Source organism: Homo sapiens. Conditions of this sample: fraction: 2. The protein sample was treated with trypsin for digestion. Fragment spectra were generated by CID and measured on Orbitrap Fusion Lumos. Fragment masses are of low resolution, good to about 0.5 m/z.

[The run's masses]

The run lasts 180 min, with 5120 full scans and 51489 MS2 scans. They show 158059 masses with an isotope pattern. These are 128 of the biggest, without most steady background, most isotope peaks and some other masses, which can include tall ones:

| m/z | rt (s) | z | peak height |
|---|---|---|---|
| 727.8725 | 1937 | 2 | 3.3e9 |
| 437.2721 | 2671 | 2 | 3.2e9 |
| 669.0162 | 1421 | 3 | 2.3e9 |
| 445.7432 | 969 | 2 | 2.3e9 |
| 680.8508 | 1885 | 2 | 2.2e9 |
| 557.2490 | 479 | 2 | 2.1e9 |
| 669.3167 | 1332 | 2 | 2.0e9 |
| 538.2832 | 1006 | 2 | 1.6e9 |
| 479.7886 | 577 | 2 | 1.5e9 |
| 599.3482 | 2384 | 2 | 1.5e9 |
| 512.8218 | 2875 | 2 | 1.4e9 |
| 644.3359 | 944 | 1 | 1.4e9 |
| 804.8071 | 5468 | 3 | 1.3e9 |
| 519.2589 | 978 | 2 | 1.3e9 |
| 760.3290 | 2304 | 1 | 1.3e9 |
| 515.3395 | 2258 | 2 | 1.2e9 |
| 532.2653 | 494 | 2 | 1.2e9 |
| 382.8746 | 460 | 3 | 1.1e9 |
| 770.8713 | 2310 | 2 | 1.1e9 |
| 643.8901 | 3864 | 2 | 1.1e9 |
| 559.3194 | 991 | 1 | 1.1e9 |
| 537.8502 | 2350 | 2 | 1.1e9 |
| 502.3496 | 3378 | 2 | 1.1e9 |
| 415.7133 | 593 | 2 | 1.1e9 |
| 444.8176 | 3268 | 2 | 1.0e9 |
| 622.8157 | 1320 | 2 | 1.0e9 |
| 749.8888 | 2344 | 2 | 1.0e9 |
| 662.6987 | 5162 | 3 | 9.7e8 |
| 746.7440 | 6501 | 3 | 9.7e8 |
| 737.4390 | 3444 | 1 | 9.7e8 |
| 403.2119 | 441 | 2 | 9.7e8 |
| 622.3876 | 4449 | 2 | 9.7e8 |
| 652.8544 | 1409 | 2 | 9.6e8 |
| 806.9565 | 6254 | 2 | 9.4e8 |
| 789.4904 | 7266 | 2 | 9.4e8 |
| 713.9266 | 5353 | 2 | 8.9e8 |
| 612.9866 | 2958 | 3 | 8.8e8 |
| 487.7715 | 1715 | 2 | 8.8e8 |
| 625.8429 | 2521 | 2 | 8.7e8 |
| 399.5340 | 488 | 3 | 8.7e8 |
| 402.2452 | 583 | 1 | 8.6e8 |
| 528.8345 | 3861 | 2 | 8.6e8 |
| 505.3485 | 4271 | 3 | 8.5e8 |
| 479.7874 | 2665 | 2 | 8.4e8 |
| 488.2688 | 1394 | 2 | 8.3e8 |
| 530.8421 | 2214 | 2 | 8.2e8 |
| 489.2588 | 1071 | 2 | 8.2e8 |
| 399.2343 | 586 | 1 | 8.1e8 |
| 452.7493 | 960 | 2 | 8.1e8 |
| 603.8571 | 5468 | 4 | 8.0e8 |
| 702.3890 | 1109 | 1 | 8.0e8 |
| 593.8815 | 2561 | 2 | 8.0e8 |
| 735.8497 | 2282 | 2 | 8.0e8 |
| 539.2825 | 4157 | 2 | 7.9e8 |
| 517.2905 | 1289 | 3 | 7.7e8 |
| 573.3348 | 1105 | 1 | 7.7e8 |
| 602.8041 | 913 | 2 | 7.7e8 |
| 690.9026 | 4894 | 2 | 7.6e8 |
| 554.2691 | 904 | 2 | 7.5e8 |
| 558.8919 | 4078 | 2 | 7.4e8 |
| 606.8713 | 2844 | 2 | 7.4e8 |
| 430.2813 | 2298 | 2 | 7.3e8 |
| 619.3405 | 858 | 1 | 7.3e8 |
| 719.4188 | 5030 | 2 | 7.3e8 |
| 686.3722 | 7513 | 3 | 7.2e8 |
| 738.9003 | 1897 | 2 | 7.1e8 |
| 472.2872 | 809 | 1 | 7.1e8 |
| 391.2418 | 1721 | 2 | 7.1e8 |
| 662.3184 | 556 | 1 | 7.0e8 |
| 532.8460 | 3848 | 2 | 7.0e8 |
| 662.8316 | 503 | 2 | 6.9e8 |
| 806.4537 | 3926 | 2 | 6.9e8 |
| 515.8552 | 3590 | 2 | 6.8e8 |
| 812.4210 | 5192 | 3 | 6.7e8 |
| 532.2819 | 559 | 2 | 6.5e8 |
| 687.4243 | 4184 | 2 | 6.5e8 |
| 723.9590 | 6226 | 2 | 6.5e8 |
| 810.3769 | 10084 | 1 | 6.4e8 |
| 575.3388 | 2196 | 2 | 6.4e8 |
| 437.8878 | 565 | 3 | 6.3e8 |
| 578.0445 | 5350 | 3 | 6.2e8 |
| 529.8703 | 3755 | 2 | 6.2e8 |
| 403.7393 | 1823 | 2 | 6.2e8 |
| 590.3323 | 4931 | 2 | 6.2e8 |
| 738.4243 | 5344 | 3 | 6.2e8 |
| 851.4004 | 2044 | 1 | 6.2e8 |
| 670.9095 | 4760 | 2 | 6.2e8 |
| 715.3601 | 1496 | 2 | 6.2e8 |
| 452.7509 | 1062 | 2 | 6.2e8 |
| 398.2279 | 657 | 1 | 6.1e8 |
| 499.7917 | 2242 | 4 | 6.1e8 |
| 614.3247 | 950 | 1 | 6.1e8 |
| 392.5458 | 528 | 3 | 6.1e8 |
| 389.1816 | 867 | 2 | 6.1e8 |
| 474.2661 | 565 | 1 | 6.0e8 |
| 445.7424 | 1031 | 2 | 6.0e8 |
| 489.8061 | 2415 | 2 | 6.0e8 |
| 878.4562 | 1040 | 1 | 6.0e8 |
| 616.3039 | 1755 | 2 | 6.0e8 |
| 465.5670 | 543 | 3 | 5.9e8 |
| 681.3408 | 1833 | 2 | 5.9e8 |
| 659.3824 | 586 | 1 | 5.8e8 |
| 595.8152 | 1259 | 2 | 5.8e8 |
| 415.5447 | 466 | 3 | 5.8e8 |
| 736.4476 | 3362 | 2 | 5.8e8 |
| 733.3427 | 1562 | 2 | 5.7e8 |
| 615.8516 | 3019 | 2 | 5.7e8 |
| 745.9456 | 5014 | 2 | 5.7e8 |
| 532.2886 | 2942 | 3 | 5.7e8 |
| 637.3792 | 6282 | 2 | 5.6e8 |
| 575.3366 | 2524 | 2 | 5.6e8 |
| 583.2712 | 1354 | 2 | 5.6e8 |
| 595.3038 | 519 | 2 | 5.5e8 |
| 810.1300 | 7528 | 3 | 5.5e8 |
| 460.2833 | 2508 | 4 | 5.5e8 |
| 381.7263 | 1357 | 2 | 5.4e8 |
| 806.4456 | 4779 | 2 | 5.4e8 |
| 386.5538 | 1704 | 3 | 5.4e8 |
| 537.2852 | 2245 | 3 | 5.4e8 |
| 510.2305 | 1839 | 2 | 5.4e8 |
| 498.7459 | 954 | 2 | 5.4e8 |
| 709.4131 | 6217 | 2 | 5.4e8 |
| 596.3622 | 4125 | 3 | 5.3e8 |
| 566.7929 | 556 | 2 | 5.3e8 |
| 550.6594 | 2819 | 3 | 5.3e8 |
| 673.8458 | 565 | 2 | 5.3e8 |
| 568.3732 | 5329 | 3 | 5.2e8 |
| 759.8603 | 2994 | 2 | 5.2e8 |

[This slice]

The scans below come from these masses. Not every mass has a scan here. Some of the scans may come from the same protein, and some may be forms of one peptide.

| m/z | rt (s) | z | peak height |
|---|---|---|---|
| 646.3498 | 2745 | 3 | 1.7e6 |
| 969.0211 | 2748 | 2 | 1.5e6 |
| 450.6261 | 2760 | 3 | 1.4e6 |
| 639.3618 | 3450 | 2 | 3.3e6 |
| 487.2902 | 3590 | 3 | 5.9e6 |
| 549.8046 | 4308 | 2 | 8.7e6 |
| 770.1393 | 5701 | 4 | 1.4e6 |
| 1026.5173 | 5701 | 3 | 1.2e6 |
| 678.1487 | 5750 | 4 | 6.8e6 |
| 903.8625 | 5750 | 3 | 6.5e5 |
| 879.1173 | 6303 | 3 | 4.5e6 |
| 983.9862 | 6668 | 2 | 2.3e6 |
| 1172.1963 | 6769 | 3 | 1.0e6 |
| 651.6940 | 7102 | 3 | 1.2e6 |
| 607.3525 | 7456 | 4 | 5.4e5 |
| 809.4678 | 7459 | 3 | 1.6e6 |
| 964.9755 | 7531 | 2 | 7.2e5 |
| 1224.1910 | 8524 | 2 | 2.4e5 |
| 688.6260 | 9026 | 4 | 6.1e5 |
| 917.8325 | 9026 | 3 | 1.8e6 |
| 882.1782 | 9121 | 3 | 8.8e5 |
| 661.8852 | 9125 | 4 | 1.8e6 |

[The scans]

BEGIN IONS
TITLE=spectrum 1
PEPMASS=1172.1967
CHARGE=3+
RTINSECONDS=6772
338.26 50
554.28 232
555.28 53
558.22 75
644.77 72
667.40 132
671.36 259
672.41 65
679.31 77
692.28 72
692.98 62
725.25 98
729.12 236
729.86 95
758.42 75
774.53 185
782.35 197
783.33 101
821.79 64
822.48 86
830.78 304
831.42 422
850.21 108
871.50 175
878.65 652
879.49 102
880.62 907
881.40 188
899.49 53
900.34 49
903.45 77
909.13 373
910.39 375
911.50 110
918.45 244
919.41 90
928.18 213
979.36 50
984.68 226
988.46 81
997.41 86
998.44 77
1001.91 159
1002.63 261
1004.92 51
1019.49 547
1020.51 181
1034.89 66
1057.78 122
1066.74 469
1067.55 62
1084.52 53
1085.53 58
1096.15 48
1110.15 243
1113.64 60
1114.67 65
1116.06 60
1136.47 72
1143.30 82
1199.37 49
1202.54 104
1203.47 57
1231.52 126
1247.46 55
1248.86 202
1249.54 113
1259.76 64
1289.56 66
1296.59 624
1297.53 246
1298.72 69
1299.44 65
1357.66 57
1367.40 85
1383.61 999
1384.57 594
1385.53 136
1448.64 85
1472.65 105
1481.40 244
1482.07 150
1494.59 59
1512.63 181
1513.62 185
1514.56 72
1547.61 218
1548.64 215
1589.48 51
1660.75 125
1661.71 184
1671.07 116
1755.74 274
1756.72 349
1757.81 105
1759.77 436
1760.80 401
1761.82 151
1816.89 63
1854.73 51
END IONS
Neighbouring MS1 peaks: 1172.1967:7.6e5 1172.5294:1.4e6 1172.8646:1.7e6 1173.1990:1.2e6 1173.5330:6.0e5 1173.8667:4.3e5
Interpreted peaks: y13 1383.61 | b14++ 880.62 | y16++ 878.65 | y12 1296.59 | y13 isotope 1384.57 | b7 1019.49 | b17++ 1066.74 | b14 1759.77 | b14 isotope 1760.80 | y8 910.39 | b15++ 909.13 | y16 isotope 1756.72 | y16 1755.74 | b4 671.36 | y12 isotope 1297.53 | b26++ 1481.40 | b6 918.45 | b18++ 1110.15 | y4 554.28 | y18++ 984.68 | b12 1547.61 | b12 isotope 1548.64 | y17++ 928.18 | y23++ 1248.86 | y6 782.35 | y14 isotope 1513.62 | b12++ 774.53 | b29-H2O++ 1661.71 | y14 1512.63 | b7 isotope 1020.51 | b16++ 1001.91 | y5 667.40 | b9 1231.52 | b13 1660.75 | b29++ 1671.07 | y8 isotope 911.50 | y15++ 850.21 | y6 isotope 783.33 | b6 isotope 919.41 | y9 997.41 | b24++ 1367.40 | b11 1448.64 | b5 758.42 | b3 558.22 | y13++ 692.28 | b4 isotope 672.41 | b21++ 1259.76 | b15 1816.89 | y14-H2O 1494.59 | y10 1084.52 | y4 isotope 555.28 | y17 1854.73 | b28++ 1589.48 | y2 338.26 | y9-H2O 979.36
Best match: (tmt)-APC(cam)ISC(cam)TPDGC(cam)VLVGWESPDSSGADISEYR, probability 99%
Source protein: Fibronectin type III domain-containing protein 3B (FNDC3B, Q53EP0)

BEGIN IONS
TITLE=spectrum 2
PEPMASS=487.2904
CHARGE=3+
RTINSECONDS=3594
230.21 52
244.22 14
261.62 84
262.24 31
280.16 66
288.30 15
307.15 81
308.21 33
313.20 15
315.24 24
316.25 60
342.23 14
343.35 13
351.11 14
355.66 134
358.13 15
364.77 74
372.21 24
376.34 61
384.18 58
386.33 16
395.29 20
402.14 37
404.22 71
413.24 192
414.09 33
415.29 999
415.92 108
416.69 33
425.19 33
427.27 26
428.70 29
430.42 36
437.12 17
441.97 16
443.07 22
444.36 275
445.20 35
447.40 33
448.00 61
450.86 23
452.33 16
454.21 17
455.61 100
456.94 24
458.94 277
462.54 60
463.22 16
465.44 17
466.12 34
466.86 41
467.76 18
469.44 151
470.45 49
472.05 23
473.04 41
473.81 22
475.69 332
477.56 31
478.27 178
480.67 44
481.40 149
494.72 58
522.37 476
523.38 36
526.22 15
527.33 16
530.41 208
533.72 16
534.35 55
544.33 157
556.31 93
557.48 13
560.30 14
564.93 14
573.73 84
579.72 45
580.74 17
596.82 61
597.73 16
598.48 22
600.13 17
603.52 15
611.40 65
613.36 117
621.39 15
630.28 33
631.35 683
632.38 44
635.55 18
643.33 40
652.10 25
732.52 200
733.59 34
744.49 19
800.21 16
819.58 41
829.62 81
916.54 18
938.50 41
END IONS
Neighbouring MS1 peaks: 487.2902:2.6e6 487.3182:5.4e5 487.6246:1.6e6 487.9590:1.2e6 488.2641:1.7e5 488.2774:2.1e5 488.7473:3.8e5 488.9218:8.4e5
Interpreted peaks: y7++ 415.29 | b4 631.35 | y4 522.37 | y8++ 458.94 | y6 732.52 | b6++ 413.24 | b3 544.33 | precursor-H2O+++ 481.40 | b5-H2O++ 355.66 | b4-H2O 613.36 | y4++ 261.62 | y7 829.62 | b5++ 364.77 | b4 isotope 632.38 | b7 938.50 | y4 isotope 523.38 | y6 isotope 733.59 | b2-H2O 427.27
Best match: (tmt)-QSVSPPIPHLR, probability 99%
Source protein: TBC1 domain family member 9B (TBC1D9B, Q66K14)

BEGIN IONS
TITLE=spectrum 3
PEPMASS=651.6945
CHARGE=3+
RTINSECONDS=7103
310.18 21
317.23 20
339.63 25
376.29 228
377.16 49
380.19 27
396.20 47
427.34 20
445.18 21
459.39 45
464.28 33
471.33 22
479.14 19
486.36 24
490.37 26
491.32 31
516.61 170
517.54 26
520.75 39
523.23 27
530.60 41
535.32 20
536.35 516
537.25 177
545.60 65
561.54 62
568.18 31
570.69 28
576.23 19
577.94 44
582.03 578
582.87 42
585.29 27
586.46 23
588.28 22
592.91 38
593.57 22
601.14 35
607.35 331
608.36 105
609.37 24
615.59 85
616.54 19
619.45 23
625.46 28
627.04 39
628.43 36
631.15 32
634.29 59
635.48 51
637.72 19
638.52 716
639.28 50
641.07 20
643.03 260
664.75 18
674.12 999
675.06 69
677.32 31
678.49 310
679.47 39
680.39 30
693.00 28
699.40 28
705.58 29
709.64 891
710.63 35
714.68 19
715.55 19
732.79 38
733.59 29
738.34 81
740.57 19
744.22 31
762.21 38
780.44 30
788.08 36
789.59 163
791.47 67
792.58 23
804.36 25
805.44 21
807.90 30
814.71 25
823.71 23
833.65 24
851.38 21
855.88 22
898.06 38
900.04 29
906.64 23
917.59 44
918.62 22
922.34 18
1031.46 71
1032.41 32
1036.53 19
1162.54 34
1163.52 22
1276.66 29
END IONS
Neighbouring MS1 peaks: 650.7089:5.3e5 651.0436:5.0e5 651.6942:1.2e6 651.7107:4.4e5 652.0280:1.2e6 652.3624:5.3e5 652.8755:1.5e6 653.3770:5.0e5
Interpreted peaks: b11++ 674.12 | b12++ 709.64 | b10++ 638.52 | b9++ 582.03 | y2 536.35 | y3 607.35 | y4 678.49 | y1 376.29 | y2 isotope 537.25 | b8++ 516.61 | b13++ 789.59 | y3 isotope 608.36 | b8 1031.46 | y5 791.47 | b7 917.59 | y4 isotope 679.47 | b9 1162.54 | b8 isotope 1032.41 | b2 490.37 | b6 804.36 | y5 isotope 792.58 | b7 isotope 918.62 | b9 isotope 1163.52 | y7 1036.53
Best match: (tmt)-FIAGADINMLAAC(cam)K(tmt), probability 99%
Source protein: Trifunctional enzyme subunit alpha, mitochondrial (HADHA, P40939)

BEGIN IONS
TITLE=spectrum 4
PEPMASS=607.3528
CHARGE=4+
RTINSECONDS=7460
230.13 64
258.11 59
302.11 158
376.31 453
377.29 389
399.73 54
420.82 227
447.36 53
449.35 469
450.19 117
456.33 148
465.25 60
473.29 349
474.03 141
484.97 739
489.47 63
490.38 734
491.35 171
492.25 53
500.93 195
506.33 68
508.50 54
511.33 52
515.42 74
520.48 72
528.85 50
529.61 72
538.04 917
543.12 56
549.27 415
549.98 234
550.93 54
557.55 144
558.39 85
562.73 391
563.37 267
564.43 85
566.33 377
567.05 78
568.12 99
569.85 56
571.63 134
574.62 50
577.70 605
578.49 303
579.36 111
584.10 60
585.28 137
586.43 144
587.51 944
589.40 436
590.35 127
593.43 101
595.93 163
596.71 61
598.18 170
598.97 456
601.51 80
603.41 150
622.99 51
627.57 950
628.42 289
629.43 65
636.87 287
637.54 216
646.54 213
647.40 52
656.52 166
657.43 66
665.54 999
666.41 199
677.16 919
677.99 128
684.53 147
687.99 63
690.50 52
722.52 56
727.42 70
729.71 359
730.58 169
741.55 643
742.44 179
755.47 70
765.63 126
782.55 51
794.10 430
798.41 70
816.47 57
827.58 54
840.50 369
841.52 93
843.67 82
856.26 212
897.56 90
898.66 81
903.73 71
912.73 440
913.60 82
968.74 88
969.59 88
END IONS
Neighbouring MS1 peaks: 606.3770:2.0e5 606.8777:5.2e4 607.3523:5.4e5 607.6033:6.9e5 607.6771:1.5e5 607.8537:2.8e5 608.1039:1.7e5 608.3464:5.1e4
Interpreted peaks: y11++ 665.54 | b11++ 627.57 | y9++ 587.51 | b12++ 677.16 | y8++ 538.04 | y2 490.38 | b5 or b13++ 741.55 | b10++ 577.70 | y1 376.31 | b17++ 912.73 | y14++ 794.10 | b6 840.50 | y7++ or y2-NH3 473.29 | y10++ 636.87 | b16++ 856.26 | y2 isotope 491.35 | y3 603.41 | y3-NH3 586.43 | y13++ 765.63 | b6 isotope 841.52 | b7 897.56 | y15++ 843.67 | b15++ 827.58 | b3-H2O 511.33
Best match: (tmt)-ADLVIVGAEGVVEN(deam)GGIINK(tmt), probability 90%
Source protein: Translation initiation factor eIF2B subunit alpha (EIF2B1, Q14232)

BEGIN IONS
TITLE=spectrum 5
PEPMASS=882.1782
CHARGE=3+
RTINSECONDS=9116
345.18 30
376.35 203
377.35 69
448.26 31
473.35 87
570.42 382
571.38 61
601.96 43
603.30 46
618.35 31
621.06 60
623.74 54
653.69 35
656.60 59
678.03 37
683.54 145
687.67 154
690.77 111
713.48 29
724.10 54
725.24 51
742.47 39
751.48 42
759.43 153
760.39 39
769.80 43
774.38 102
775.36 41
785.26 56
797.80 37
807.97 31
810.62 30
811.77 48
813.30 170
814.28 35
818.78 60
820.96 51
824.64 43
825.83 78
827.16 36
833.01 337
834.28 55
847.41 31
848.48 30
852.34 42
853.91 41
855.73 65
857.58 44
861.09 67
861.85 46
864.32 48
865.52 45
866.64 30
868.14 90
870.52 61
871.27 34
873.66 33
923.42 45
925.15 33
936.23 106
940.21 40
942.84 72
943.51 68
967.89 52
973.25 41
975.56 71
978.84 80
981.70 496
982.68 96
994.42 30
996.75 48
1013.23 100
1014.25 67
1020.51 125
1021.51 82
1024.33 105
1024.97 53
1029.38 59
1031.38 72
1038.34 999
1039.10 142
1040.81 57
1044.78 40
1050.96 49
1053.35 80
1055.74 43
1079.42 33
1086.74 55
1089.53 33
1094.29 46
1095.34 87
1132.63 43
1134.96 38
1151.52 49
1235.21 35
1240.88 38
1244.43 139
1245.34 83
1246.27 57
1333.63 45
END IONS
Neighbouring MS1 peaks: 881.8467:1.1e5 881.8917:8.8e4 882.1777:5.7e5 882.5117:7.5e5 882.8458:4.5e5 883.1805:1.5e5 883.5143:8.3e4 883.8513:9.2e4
Interpreted peaks: b15++ 1038.34 | b14++ 981.70 | y3 570.42 | y1 376.35 | y11++ 813.30 | y4 683.54 | b7 1020.51 | y13++ 936.23 | b5 774.38 | y2 473.35 | b7 isotope 1021.51 | y1 isotope 377.35 | y3 isotope 571.38 | y5 1040.81 | b10 1333.63 | b5 isotope 775.36 | y7 1240.88 | b8-H2O 1089.53 | b1 345.18
Best match: (tmt)-DLNSDMDSILASLK(tmt)LPPK(tmt), probability 99%
Source protein: Trifunctional enzyme subunit alpha, mitochondrial (HADHA, P40939)

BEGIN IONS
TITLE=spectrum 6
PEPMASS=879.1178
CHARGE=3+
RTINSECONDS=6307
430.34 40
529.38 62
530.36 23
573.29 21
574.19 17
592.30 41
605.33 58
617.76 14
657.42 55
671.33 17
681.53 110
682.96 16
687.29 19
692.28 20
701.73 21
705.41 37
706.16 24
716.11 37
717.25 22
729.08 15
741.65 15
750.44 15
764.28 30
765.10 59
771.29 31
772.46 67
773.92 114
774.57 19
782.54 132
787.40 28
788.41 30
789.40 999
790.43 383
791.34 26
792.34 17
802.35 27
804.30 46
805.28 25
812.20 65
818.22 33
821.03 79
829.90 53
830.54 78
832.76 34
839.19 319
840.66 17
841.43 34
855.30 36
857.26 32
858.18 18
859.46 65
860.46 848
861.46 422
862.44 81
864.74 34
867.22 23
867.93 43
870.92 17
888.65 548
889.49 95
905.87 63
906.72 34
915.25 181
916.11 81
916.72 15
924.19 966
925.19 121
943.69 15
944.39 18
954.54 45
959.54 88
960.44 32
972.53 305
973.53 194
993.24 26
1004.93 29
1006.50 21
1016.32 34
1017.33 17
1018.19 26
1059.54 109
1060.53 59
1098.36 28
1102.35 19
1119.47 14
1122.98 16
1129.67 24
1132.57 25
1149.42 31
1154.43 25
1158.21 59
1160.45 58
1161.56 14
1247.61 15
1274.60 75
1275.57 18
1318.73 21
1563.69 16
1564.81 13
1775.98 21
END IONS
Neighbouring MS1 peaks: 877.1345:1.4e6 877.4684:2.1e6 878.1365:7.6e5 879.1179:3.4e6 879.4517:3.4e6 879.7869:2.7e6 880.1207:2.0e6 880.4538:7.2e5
Interpreted peaks: y7 789.40 | b16++ 924.19 | y8 860.46 | b15++ 888.65 | y8 isotope 861.46 | y7 isotope 790.43 | b14++ 839.19 | b7 or b17++ 972.53 | b16-H2O++ 915.25 | b13++ 782.54 | y13++ or b11++ 681.53 | b8 1059.54 | y9 959.54 | b5 772.46 | b6 859.46 | b3 529.38 | b8 isotope 1060.53 | y5 605.33 | b4 657.42 | b14-H2O++ 829.90 | b7-H2O 954.54 | b2 430.34 | b6-H2O 841.43 | y9 isotope 960.44 | y7-H2O 771.29 | b3 isotope 530.36 | b15 1775.98
Best match: (tmt)-SLVQDSLSTNSSDLVAPSPDAFR, probability 99%
Source protein: TP53-binding protein 1 (TP53BP1, Q12888)

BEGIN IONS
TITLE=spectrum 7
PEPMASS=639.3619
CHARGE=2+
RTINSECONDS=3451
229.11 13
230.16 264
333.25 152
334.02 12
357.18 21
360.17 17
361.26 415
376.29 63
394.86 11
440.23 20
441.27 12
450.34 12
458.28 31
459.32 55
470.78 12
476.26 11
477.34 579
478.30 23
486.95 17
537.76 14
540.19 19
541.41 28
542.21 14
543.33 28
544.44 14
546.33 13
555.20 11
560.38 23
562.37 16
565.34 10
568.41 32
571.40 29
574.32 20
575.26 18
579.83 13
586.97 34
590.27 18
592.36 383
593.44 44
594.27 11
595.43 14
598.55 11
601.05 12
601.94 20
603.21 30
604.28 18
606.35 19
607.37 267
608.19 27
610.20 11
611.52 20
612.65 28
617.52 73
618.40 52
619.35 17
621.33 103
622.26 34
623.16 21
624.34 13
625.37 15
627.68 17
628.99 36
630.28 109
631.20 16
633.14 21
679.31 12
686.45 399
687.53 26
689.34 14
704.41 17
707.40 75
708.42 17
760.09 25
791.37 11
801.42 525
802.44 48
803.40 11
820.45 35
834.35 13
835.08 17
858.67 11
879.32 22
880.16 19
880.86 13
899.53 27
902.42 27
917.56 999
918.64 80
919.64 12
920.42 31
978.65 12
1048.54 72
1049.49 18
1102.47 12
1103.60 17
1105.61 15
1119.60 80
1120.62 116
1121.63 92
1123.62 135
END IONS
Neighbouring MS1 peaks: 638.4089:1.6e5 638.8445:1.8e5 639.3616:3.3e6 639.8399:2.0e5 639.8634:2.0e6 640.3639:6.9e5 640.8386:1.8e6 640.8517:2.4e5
Interpreted peaks: y6 917.56 | y2 477.34 | b5 801.42 | b1 361.26 | b4 686.45 | y3 592.36 | a1 333.25 | precursor-H2O++ 630.28 | y6 isotope 918.64 | y4 707.40 | y1 376.29 | y3 isotope 593.44 | y5 820.45 | b2 458.28 | b3 571.40 | a3 543.33 | b6 902.42 | y6-H2O 899.53 | b4 isotope 687.53 | y2 isotope 478.30 | b2-H2O 440.23 | y4 isotope 708.42
Best match: (tmt)-MPLDDTK(tmt), probability 99%
Source protein: Exportin-6 (XPO6, Q96QU8)

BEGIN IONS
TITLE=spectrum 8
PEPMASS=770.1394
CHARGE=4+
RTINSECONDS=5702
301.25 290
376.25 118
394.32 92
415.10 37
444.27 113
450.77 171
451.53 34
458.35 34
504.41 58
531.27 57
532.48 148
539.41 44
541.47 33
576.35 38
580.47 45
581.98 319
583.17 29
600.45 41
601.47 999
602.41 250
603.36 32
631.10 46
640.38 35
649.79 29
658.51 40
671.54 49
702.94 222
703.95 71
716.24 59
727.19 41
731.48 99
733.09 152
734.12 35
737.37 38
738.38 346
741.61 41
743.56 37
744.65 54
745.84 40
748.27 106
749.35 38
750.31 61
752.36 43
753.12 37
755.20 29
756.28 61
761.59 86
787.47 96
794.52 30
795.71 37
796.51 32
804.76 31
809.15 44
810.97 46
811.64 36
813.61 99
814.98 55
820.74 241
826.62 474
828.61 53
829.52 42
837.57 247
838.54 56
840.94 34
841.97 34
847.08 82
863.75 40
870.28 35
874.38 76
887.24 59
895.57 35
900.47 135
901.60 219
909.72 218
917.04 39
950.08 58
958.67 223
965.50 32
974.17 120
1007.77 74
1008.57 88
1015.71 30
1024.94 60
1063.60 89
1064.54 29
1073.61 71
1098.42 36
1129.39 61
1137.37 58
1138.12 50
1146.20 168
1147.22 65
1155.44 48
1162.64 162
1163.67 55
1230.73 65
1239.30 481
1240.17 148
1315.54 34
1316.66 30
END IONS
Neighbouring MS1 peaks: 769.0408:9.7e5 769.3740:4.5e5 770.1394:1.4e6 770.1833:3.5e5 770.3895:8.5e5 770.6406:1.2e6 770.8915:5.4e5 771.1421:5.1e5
Interpreted peaks: y3 601.47 | b19++ 1239.30 | b8++ 581.98 | y3++ 301.25 | y3 isotope 602.41 | y12++ 837.57 | y14++ 958.67 | b10++ 702.94 | y13++ 901.60 | b14++ 909.72 | b6++ 450.77 | b18++ 1146.20 | b8 1162.64 | b7++ 532.48 | b6 900.47 | b15++ 974.17 | y1 376.25 | b2 444.27 | b11++ 731.48 | y4 787.47 | y4++ 394.32 | b7 1063.60 | y2 504.41 | b8 isotope 1163.67 | b3 541.47 | b7 isotope 1064.54
Best match: (tmt)-TLPC(cam)QAYVNQGENLETDQWPQK(tmt), probability 99%
Source protein: Prostate tumor-overexpressed gene 1 protein (PTOV1, Q86YD1)

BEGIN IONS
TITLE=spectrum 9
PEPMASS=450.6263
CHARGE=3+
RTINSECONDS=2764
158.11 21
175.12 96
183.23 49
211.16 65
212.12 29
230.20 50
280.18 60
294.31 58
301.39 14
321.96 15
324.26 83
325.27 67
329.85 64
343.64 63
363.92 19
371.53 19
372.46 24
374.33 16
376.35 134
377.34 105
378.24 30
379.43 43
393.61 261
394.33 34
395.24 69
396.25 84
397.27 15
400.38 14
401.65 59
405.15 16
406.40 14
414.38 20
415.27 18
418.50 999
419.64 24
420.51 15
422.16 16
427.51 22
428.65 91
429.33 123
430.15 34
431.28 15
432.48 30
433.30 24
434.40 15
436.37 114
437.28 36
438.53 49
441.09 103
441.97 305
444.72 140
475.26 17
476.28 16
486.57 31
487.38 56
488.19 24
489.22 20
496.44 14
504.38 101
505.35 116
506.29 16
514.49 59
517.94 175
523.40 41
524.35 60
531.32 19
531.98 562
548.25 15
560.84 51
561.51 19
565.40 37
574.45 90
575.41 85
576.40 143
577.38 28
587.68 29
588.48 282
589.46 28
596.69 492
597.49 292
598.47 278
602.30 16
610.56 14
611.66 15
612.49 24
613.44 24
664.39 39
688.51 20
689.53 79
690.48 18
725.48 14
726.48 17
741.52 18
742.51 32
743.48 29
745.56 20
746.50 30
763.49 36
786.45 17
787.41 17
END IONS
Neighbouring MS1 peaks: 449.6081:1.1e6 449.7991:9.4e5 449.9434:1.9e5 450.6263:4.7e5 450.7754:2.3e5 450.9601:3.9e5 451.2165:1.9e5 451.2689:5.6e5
Interpreted peaks: b5++ 531.98 | b6++ 588.48 | b3++ 393.61 | precursor-H2O+++ 444.72 | y1 175.12 | y5 664.39 | y4 565.40 | y6 763.49
Best match: (tmt)-K(tmt)VVNYIR, probability 45%
Source protein: TELO2-interacting protein 2 (TTI2, Q6NXR4), if the peptide is right

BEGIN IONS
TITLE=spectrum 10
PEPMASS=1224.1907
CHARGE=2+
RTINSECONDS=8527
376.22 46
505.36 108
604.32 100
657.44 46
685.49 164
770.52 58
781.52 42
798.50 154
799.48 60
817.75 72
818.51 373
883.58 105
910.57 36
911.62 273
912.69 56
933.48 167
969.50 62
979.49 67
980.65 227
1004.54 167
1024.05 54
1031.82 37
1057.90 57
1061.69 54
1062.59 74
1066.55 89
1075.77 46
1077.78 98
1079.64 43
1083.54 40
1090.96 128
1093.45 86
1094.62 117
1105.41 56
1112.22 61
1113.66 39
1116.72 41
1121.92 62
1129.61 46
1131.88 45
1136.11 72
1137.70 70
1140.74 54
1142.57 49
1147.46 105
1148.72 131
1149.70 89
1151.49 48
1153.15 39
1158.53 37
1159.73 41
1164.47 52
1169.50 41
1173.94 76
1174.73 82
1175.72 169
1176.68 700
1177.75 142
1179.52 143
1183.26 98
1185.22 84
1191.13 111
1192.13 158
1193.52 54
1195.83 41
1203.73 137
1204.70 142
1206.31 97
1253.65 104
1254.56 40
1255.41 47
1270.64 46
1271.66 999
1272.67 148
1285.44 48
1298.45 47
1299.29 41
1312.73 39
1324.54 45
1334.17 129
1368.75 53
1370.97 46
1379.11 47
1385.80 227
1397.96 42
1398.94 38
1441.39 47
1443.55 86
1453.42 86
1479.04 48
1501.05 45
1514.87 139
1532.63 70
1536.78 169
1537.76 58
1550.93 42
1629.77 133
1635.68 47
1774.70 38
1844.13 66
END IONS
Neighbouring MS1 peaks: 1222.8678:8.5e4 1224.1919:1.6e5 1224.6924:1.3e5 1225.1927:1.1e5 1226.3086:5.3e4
Interpreted peaks: y10 1271.66 | b7 1176.68 | y5 818.51 | b5 911.62 | y11 1385.80 | y12 1536.78 | y7 1004.54 | y6 933.48 | b3 685.49 | b4 798.50 | y10 isotope 1272.67 | b7 isotope 1177.75 | b11 1514.87 | b12 1629.77 | a7 1148.72 | y2 505.36 | a5 883.58 | y10-H2O 1253.65 | y3 604.32 | y9 1174.73 | b6 1062.59 | b14 1844.13 | b4 isotope 799.48 | y12 isotope 1537.76 | a4 770.52 | b5 isotope 912.69 | y11-NH3 1368.75 | y1 376.22 | a3 657.44 | b4-NH3 781.52 | b7-NH3 1159.73 | y10-H2O isotope 1254.56 | b9-H2O 1312.73 | b7-H2O 1158.53
Best match: (tmt)-RWLLLC(triox)NPGLADTIVEK(tmt), probability 90%
Source protein: Glycogen phosphorylase, brain form (PYGB, P11216)

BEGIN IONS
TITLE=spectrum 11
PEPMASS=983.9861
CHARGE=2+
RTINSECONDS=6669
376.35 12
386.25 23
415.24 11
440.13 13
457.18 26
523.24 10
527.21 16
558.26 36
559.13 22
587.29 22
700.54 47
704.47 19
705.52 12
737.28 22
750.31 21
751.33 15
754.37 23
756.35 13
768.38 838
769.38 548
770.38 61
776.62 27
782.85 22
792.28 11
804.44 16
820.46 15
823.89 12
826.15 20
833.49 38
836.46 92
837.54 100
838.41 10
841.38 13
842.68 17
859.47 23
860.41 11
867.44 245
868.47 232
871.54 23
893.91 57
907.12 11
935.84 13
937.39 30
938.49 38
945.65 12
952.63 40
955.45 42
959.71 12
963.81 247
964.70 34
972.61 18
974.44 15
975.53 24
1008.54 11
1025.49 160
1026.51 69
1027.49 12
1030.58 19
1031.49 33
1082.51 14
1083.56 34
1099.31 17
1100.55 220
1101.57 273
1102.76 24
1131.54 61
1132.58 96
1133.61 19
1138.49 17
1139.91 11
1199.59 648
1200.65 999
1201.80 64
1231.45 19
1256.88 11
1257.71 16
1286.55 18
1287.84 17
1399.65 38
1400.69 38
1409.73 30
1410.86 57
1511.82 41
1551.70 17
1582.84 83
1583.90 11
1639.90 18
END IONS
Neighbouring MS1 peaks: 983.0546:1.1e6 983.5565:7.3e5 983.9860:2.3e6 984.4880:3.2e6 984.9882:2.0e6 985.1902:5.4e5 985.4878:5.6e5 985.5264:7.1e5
Interpreted peaks: -
Best match: no confident match

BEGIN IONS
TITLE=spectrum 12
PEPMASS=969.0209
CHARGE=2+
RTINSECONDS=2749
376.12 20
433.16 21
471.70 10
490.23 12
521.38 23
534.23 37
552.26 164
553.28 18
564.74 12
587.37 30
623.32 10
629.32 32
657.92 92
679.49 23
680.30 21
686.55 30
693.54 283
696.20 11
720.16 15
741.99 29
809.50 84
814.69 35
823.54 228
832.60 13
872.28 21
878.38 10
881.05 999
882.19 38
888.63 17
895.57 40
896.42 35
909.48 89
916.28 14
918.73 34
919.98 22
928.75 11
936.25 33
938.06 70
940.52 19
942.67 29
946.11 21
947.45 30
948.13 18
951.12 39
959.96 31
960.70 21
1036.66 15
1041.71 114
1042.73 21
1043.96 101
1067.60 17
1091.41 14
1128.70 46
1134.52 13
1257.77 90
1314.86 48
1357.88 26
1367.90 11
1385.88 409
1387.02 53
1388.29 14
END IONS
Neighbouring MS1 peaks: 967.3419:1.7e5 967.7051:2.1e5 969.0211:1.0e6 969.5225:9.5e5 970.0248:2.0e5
Interpreted peaks: b12++ 881.05 | b9 1385.88 | b9++ 693.54 | b11++ 823.54 | y5 552.26 | b5 1041.71 | b8++ 657.92 | b7 1257.77 | b13++ 909.48 | y8 809.50 | b9 isotope 1387.02 | b8 1314.86 | b6 1128.70 | y5-H2O 534.23 | b3 814.69 | b2 686.55 | b1 587.37 | b4 942.67 | b10++ 741.99 | a9 1357.88 | b5 isotope 1042.73 | y5 isotope 553.28 | b9-H2O 1367.90 | y6 623.32
Best match: (tmt)-K(tmt)VQQVSEGAPYN(deam)GT, probability 98%
Source protein: TELO2-interacting protein 2 (TTI2, Q6NXR4)

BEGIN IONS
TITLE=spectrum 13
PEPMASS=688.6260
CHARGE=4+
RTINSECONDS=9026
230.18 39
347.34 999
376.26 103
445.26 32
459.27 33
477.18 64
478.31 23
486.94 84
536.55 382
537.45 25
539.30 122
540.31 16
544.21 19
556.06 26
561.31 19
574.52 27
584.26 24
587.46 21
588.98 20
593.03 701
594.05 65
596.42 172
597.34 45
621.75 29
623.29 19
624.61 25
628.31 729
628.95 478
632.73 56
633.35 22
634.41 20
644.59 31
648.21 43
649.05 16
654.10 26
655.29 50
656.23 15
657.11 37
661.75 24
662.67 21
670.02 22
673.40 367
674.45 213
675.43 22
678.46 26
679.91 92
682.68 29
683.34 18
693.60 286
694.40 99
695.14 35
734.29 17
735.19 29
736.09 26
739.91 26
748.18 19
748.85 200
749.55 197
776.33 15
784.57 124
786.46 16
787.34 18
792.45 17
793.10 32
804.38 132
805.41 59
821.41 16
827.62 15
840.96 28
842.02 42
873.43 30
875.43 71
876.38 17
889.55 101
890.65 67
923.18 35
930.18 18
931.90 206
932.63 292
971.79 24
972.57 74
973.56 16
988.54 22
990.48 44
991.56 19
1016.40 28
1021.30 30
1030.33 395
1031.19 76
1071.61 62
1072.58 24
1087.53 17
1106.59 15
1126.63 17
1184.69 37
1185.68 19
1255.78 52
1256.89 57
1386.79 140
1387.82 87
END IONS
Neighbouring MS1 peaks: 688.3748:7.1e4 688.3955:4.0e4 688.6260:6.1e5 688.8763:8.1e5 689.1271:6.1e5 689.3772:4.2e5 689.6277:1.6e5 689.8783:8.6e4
Interpreted peaks: y4++ 347.34 | b9++ 628.31 | b8++ 593.03 | b16++ 1030.33 | b7++ 536.55 | y4 or b10++ 693.60 | b14++ 931.90 | y11++ 748.85 | y3 596.42 | b10 1386.79 | y12++ 784.57 | y2 539.30 | y1 376.26 | y6 889.55 | b10 isotope 1387.82 | b6++ or y7-H2O++ 486.94 | b7 1071.61 | b9 1255.78 | y3 isotope 597.34 | b8 1184.69 | y6++ 445.26 | b5 873.43 | y13++ 840.96 | b7 isotope 1072.58 | b8 isotope 1185.68 | y2 isotope 540.31
Best match: (tmt)-WLDTQVVLAMPYDTPVPGYK(tmt), probability 99%
Source protein: Glycogen phosphorylase, brain form (PYGB, P11216)

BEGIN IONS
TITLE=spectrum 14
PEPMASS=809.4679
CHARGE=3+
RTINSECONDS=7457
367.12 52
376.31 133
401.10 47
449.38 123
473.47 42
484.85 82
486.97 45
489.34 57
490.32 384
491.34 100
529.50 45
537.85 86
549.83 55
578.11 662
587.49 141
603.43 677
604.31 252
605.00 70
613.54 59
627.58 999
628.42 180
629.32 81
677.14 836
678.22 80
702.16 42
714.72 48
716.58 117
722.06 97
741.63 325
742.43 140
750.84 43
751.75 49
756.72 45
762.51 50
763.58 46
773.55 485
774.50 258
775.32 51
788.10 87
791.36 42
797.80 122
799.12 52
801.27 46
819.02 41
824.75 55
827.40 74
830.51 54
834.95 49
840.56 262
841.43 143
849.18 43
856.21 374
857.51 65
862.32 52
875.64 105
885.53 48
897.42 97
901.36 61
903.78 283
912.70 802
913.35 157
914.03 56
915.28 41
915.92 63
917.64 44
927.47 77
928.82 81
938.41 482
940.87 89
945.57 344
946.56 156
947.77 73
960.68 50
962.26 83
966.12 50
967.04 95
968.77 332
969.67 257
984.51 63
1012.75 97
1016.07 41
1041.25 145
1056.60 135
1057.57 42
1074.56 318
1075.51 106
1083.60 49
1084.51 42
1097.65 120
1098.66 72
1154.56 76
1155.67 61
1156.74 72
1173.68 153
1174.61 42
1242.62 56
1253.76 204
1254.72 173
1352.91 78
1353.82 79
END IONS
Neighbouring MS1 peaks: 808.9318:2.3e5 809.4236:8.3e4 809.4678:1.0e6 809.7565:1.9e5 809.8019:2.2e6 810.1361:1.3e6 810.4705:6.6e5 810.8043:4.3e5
The same neutral mass as scan 4, in a different charge state and at about the same time. The peaks in common include scan 4's b12++, b16++, b17++, y1, y2, y3, y8++ and y9++.
Interpreted peaks: b11++ 627.58 | b12++ 677.14 | b17++ 912.70 | y3 603.43 | b10++ 578.11 | y5 773.55 | y2 490.32 | b16++ 856.21 | y7 945.57 | b18++ or b8 968.77 | b13++ 741.63 | y8 1074.56 | b6 840.56 | y5 isotope 774.50 | y3 isotope 604.31 | b11 1253.76 | b11 isotope 1254.72 | y7 isotope 946.56 | y9 1173.68 | b6 isotope 841.43 | y9++ 587.49 | y8-H2O 1056.60 | y1 376.31 | b9 1097.65 | y4 716.58 | y8 isotope 1075.51 | y2 isotope 491.34 | y8++ 537.85 | b8++ 484.85 | b12 isotope 1353.82 | b12 1352.91 | b9 isotope 1098.66 | y6 830.51 | y9 isotope 1174.61
Best match: (tmt)-ADLVIVGAEGVVEN(deam)GGIINK(tmt), probability 98%
Source protein: Translation initiation factor eIF2B subunit alpha (EIF2B1, Q14232)

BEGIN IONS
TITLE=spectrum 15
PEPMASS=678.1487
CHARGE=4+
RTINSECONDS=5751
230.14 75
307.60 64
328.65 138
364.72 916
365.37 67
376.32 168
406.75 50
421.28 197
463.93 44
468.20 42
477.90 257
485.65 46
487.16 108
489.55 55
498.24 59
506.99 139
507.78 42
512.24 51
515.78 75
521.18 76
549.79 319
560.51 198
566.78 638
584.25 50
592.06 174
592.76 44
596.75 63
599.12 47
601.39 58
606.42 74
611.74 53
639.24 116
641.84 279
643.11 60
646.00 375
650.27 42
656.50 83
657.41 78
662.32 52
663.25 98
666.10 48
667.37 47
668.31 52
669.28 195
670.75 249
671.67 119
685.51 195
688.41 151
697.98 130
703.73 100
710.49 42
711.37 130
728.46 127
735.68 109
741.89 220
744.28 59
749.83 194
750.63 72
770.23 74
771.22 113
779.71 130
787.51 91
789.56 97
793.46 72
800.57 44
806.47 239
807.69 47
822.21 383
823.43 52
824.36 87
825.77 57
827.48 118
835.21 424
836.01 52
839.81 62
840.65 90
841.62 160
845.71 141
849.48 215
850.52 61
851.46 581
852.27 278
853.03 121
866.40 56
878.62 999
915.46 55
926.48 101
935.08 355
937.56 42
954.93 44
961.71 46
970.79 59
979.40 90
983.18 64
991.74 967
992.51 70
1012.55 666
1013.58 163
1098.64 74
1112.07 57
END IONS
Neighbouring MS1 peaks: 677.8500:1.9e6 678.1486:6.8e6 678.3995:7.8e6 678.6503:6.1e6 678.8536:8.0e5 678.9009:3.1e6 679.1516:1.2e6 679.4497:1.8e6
Interpreted peaks: y14++ 878.62 | y16++ 991.74 | b4++ 364.72 | y9 1012.55 | b11+++ 566.78 | y13++ 835.21 | b18+++ 822.21 | y15++ 935.08 | b8++ 549.79 | b13+++ 641.84 | b6++ 477.90 | b10++ 670.75 | y12++ 806.47 | b11++ 849.48 | b5++ 421.28 | y10++ 685.51 | y11++ 749.83 | y9 isotope 1013.58 | b5 841.62 | y6 688.41 | y9++ 506.99 | b4-NH3 711.37 | b17+++ 779.71 | b4 728.46 | y4 487.16 | y7 787.51 | b11-H2O++ 840.65 | b8 1098.64 | y5 601.39 | y8 915.46 | b4-H2O 710.49 | b6-NH3 937.56
Best match: (tmt)-RVQDILSGIEK(tmt)PQVSNIQAR, probability 99%
Source protein: Fibronectin type III domain-containing protein 3B (FNDC3B, Q53EP0)

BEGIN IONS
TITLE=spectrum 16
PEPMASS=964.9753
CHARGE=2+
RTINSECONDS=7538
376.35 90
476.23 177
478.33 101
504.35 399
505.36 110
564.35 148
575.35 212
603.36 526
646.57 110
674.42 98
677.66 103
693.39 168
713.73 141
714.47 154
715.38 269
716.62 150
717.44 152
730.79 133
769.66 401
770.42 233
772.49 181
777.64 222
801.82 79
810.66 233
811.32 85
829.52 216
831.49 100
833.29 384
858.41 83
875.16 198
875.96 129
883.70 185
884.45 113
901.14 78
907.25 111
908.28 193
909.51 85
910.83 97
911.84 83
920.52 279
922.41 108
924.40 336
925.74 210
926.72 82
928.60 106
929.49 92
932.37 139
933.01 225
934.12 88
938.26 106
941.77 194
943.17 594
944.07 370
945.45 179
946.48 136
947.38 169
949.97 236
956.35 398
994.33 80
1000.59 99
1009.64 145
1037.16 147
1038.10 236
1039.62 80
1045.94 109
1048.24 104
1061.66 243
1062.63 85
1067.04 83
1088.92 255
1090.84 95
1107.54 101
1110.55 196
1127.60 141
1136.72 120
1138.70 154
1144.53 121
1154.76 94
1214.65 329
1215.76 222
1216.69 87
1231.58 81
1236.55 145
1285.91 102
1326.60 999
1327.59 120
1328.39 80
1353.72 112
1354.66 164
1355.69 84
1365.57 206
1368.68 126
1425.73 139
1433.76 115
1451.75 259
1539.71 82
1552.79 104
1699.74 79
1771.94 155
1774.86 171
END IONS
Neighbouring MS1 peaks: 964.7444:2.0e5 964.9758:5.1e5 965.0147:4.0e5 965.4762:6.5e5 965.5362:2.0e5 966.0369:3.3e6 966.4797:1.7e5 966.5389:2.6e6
Interpreted peaks: y10 1326.60 | b3 603.36 | b2 504.35 | precursor-H2O++ 956.35 | a3 575.35 | b9 1365.57 | a2 476.23 | y5 693.39 | y4 564.35 | b8 1236.55 | y11 1425.73 | y10 isotope 1327.59 | b2 isotope 505.36 | b7 1107.54 | b5 831.49
Best match: (tmt)-NC(cam)VPMEFEEYLLR, probability 99%
Source protein: Exportin-6 (XPO6, Q96QU8)

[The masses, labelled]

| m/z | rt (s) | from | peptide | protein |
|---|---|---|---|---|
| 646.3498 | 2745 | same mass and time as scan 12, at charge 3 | (tmt)-K(tmt)VQQVSEGAPYN(deam)GT | TTI2 |
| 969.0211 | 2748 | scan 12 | (tmt)-K(tmt)VQQVSEGAPYN(deam)GT | TTI2 |
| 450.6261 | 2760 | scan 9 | (tmt)-K(tmt)VVNYIR (only a guess) | TTI2, if the peptide is right |
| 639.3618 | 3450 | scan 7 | (tmt)-MPLDDTK(tmt) | XPO6 |
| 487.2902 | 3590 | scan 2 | (tmt)-QSVSPPIPHLR | TBC1D9B |
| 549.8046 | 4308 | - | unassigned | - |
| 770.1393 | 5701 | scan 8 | (tmt)-TLPC(cam)QAYVNQGENLETDQWPQK(tmt) | PTOV1 |
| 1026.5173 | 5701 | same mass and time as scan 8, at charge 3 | (tmt)-TLPC(cam)QAYVNQGENLETDQWPQK(tmt) | PTOV1 |
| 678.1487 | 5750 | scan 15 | (tmt)-RVQDILSGIEK(tmt)PQVSNIQAR | FNDC3B |
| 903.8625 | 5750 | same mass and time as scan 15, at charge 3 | (tmt)-RVQDILSGIEK(tmt)PQVSNIQAR | FNDC3B |
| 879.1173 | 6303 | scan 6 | (tmt)-SLVQDSLSTNSSDLVAPSPDAFR | TP53BP1 |
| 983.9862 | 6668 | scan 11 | unassigned | - |
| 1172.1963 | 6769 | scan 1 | (tmt)-APC(cam)ISC(cam)TPDGC(cam)VLVGWESPDSSGADISEYR | FNDC3B |
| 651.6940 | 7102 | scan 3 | (tmt)-FIAGADINMLAAC(cam)K(tmt) | HADHA |
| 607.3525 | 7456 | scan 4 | (tmt)-ADLVIVGAEGVVEN(deam)GGIINK(tmt) | EIF2B1 |
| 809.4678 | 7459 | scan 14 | (tmt)-ADLVIVGAEGVVEN(deam)GGIINK(tmt) | EIF2B1 |
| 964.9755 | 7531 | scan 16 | (tmt)-NC(cam)VPMEFEEYLLR | XPO6 |
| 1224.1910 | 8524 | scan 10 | (tmt)-RWLLLC(triox)NPGLADTIVEK(tmt) | PYGB |
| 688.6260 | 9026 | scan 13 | (tmt)-WLDTQVVLAMPYDTPVPGYK(tmt) | PYGB |
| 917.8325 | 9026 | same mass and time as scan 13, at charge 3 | (tmt)-WLDTQVVLAMPYDTPVPGYK(tmt) | PYGB |
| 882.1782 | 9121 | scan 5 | (tmt)-DLNSDMDSILASLK(tmt)LPPK(tmt) | HADHA |
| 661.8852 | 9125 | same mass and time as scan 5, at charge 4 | (tmt)-DLNSDMDSILASLK(tmt)LPPK(tmt) | HADHA |

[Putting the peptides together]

- Scans 1 and 15: 2 peptides of Fibronectin type III domain-containing protein 3B (FNDC3B, Q53EP0). These scans cover residues 271-290 and 772-801 of its 1204 residues.
- Scans 3 and 5: 2 peptides of Trifunctional enzyme subunit alpha, mitochondrial (HADHA, P40939). These scans cover residues 98-111 and 647-664 of its 763 residues.
- Scans 7 and 16: 2 peptides of Exportin-6 (XPO6, Q96QU8). These scans cover residues 323-335 and 776-782 of its 1125 residues.
- Scans 10 and 13: 2 peptides of Glycogen phosphorylase, brain form (PYGB, P11216). These scans cover residues 216-235 and 491-507 of its 843 residues.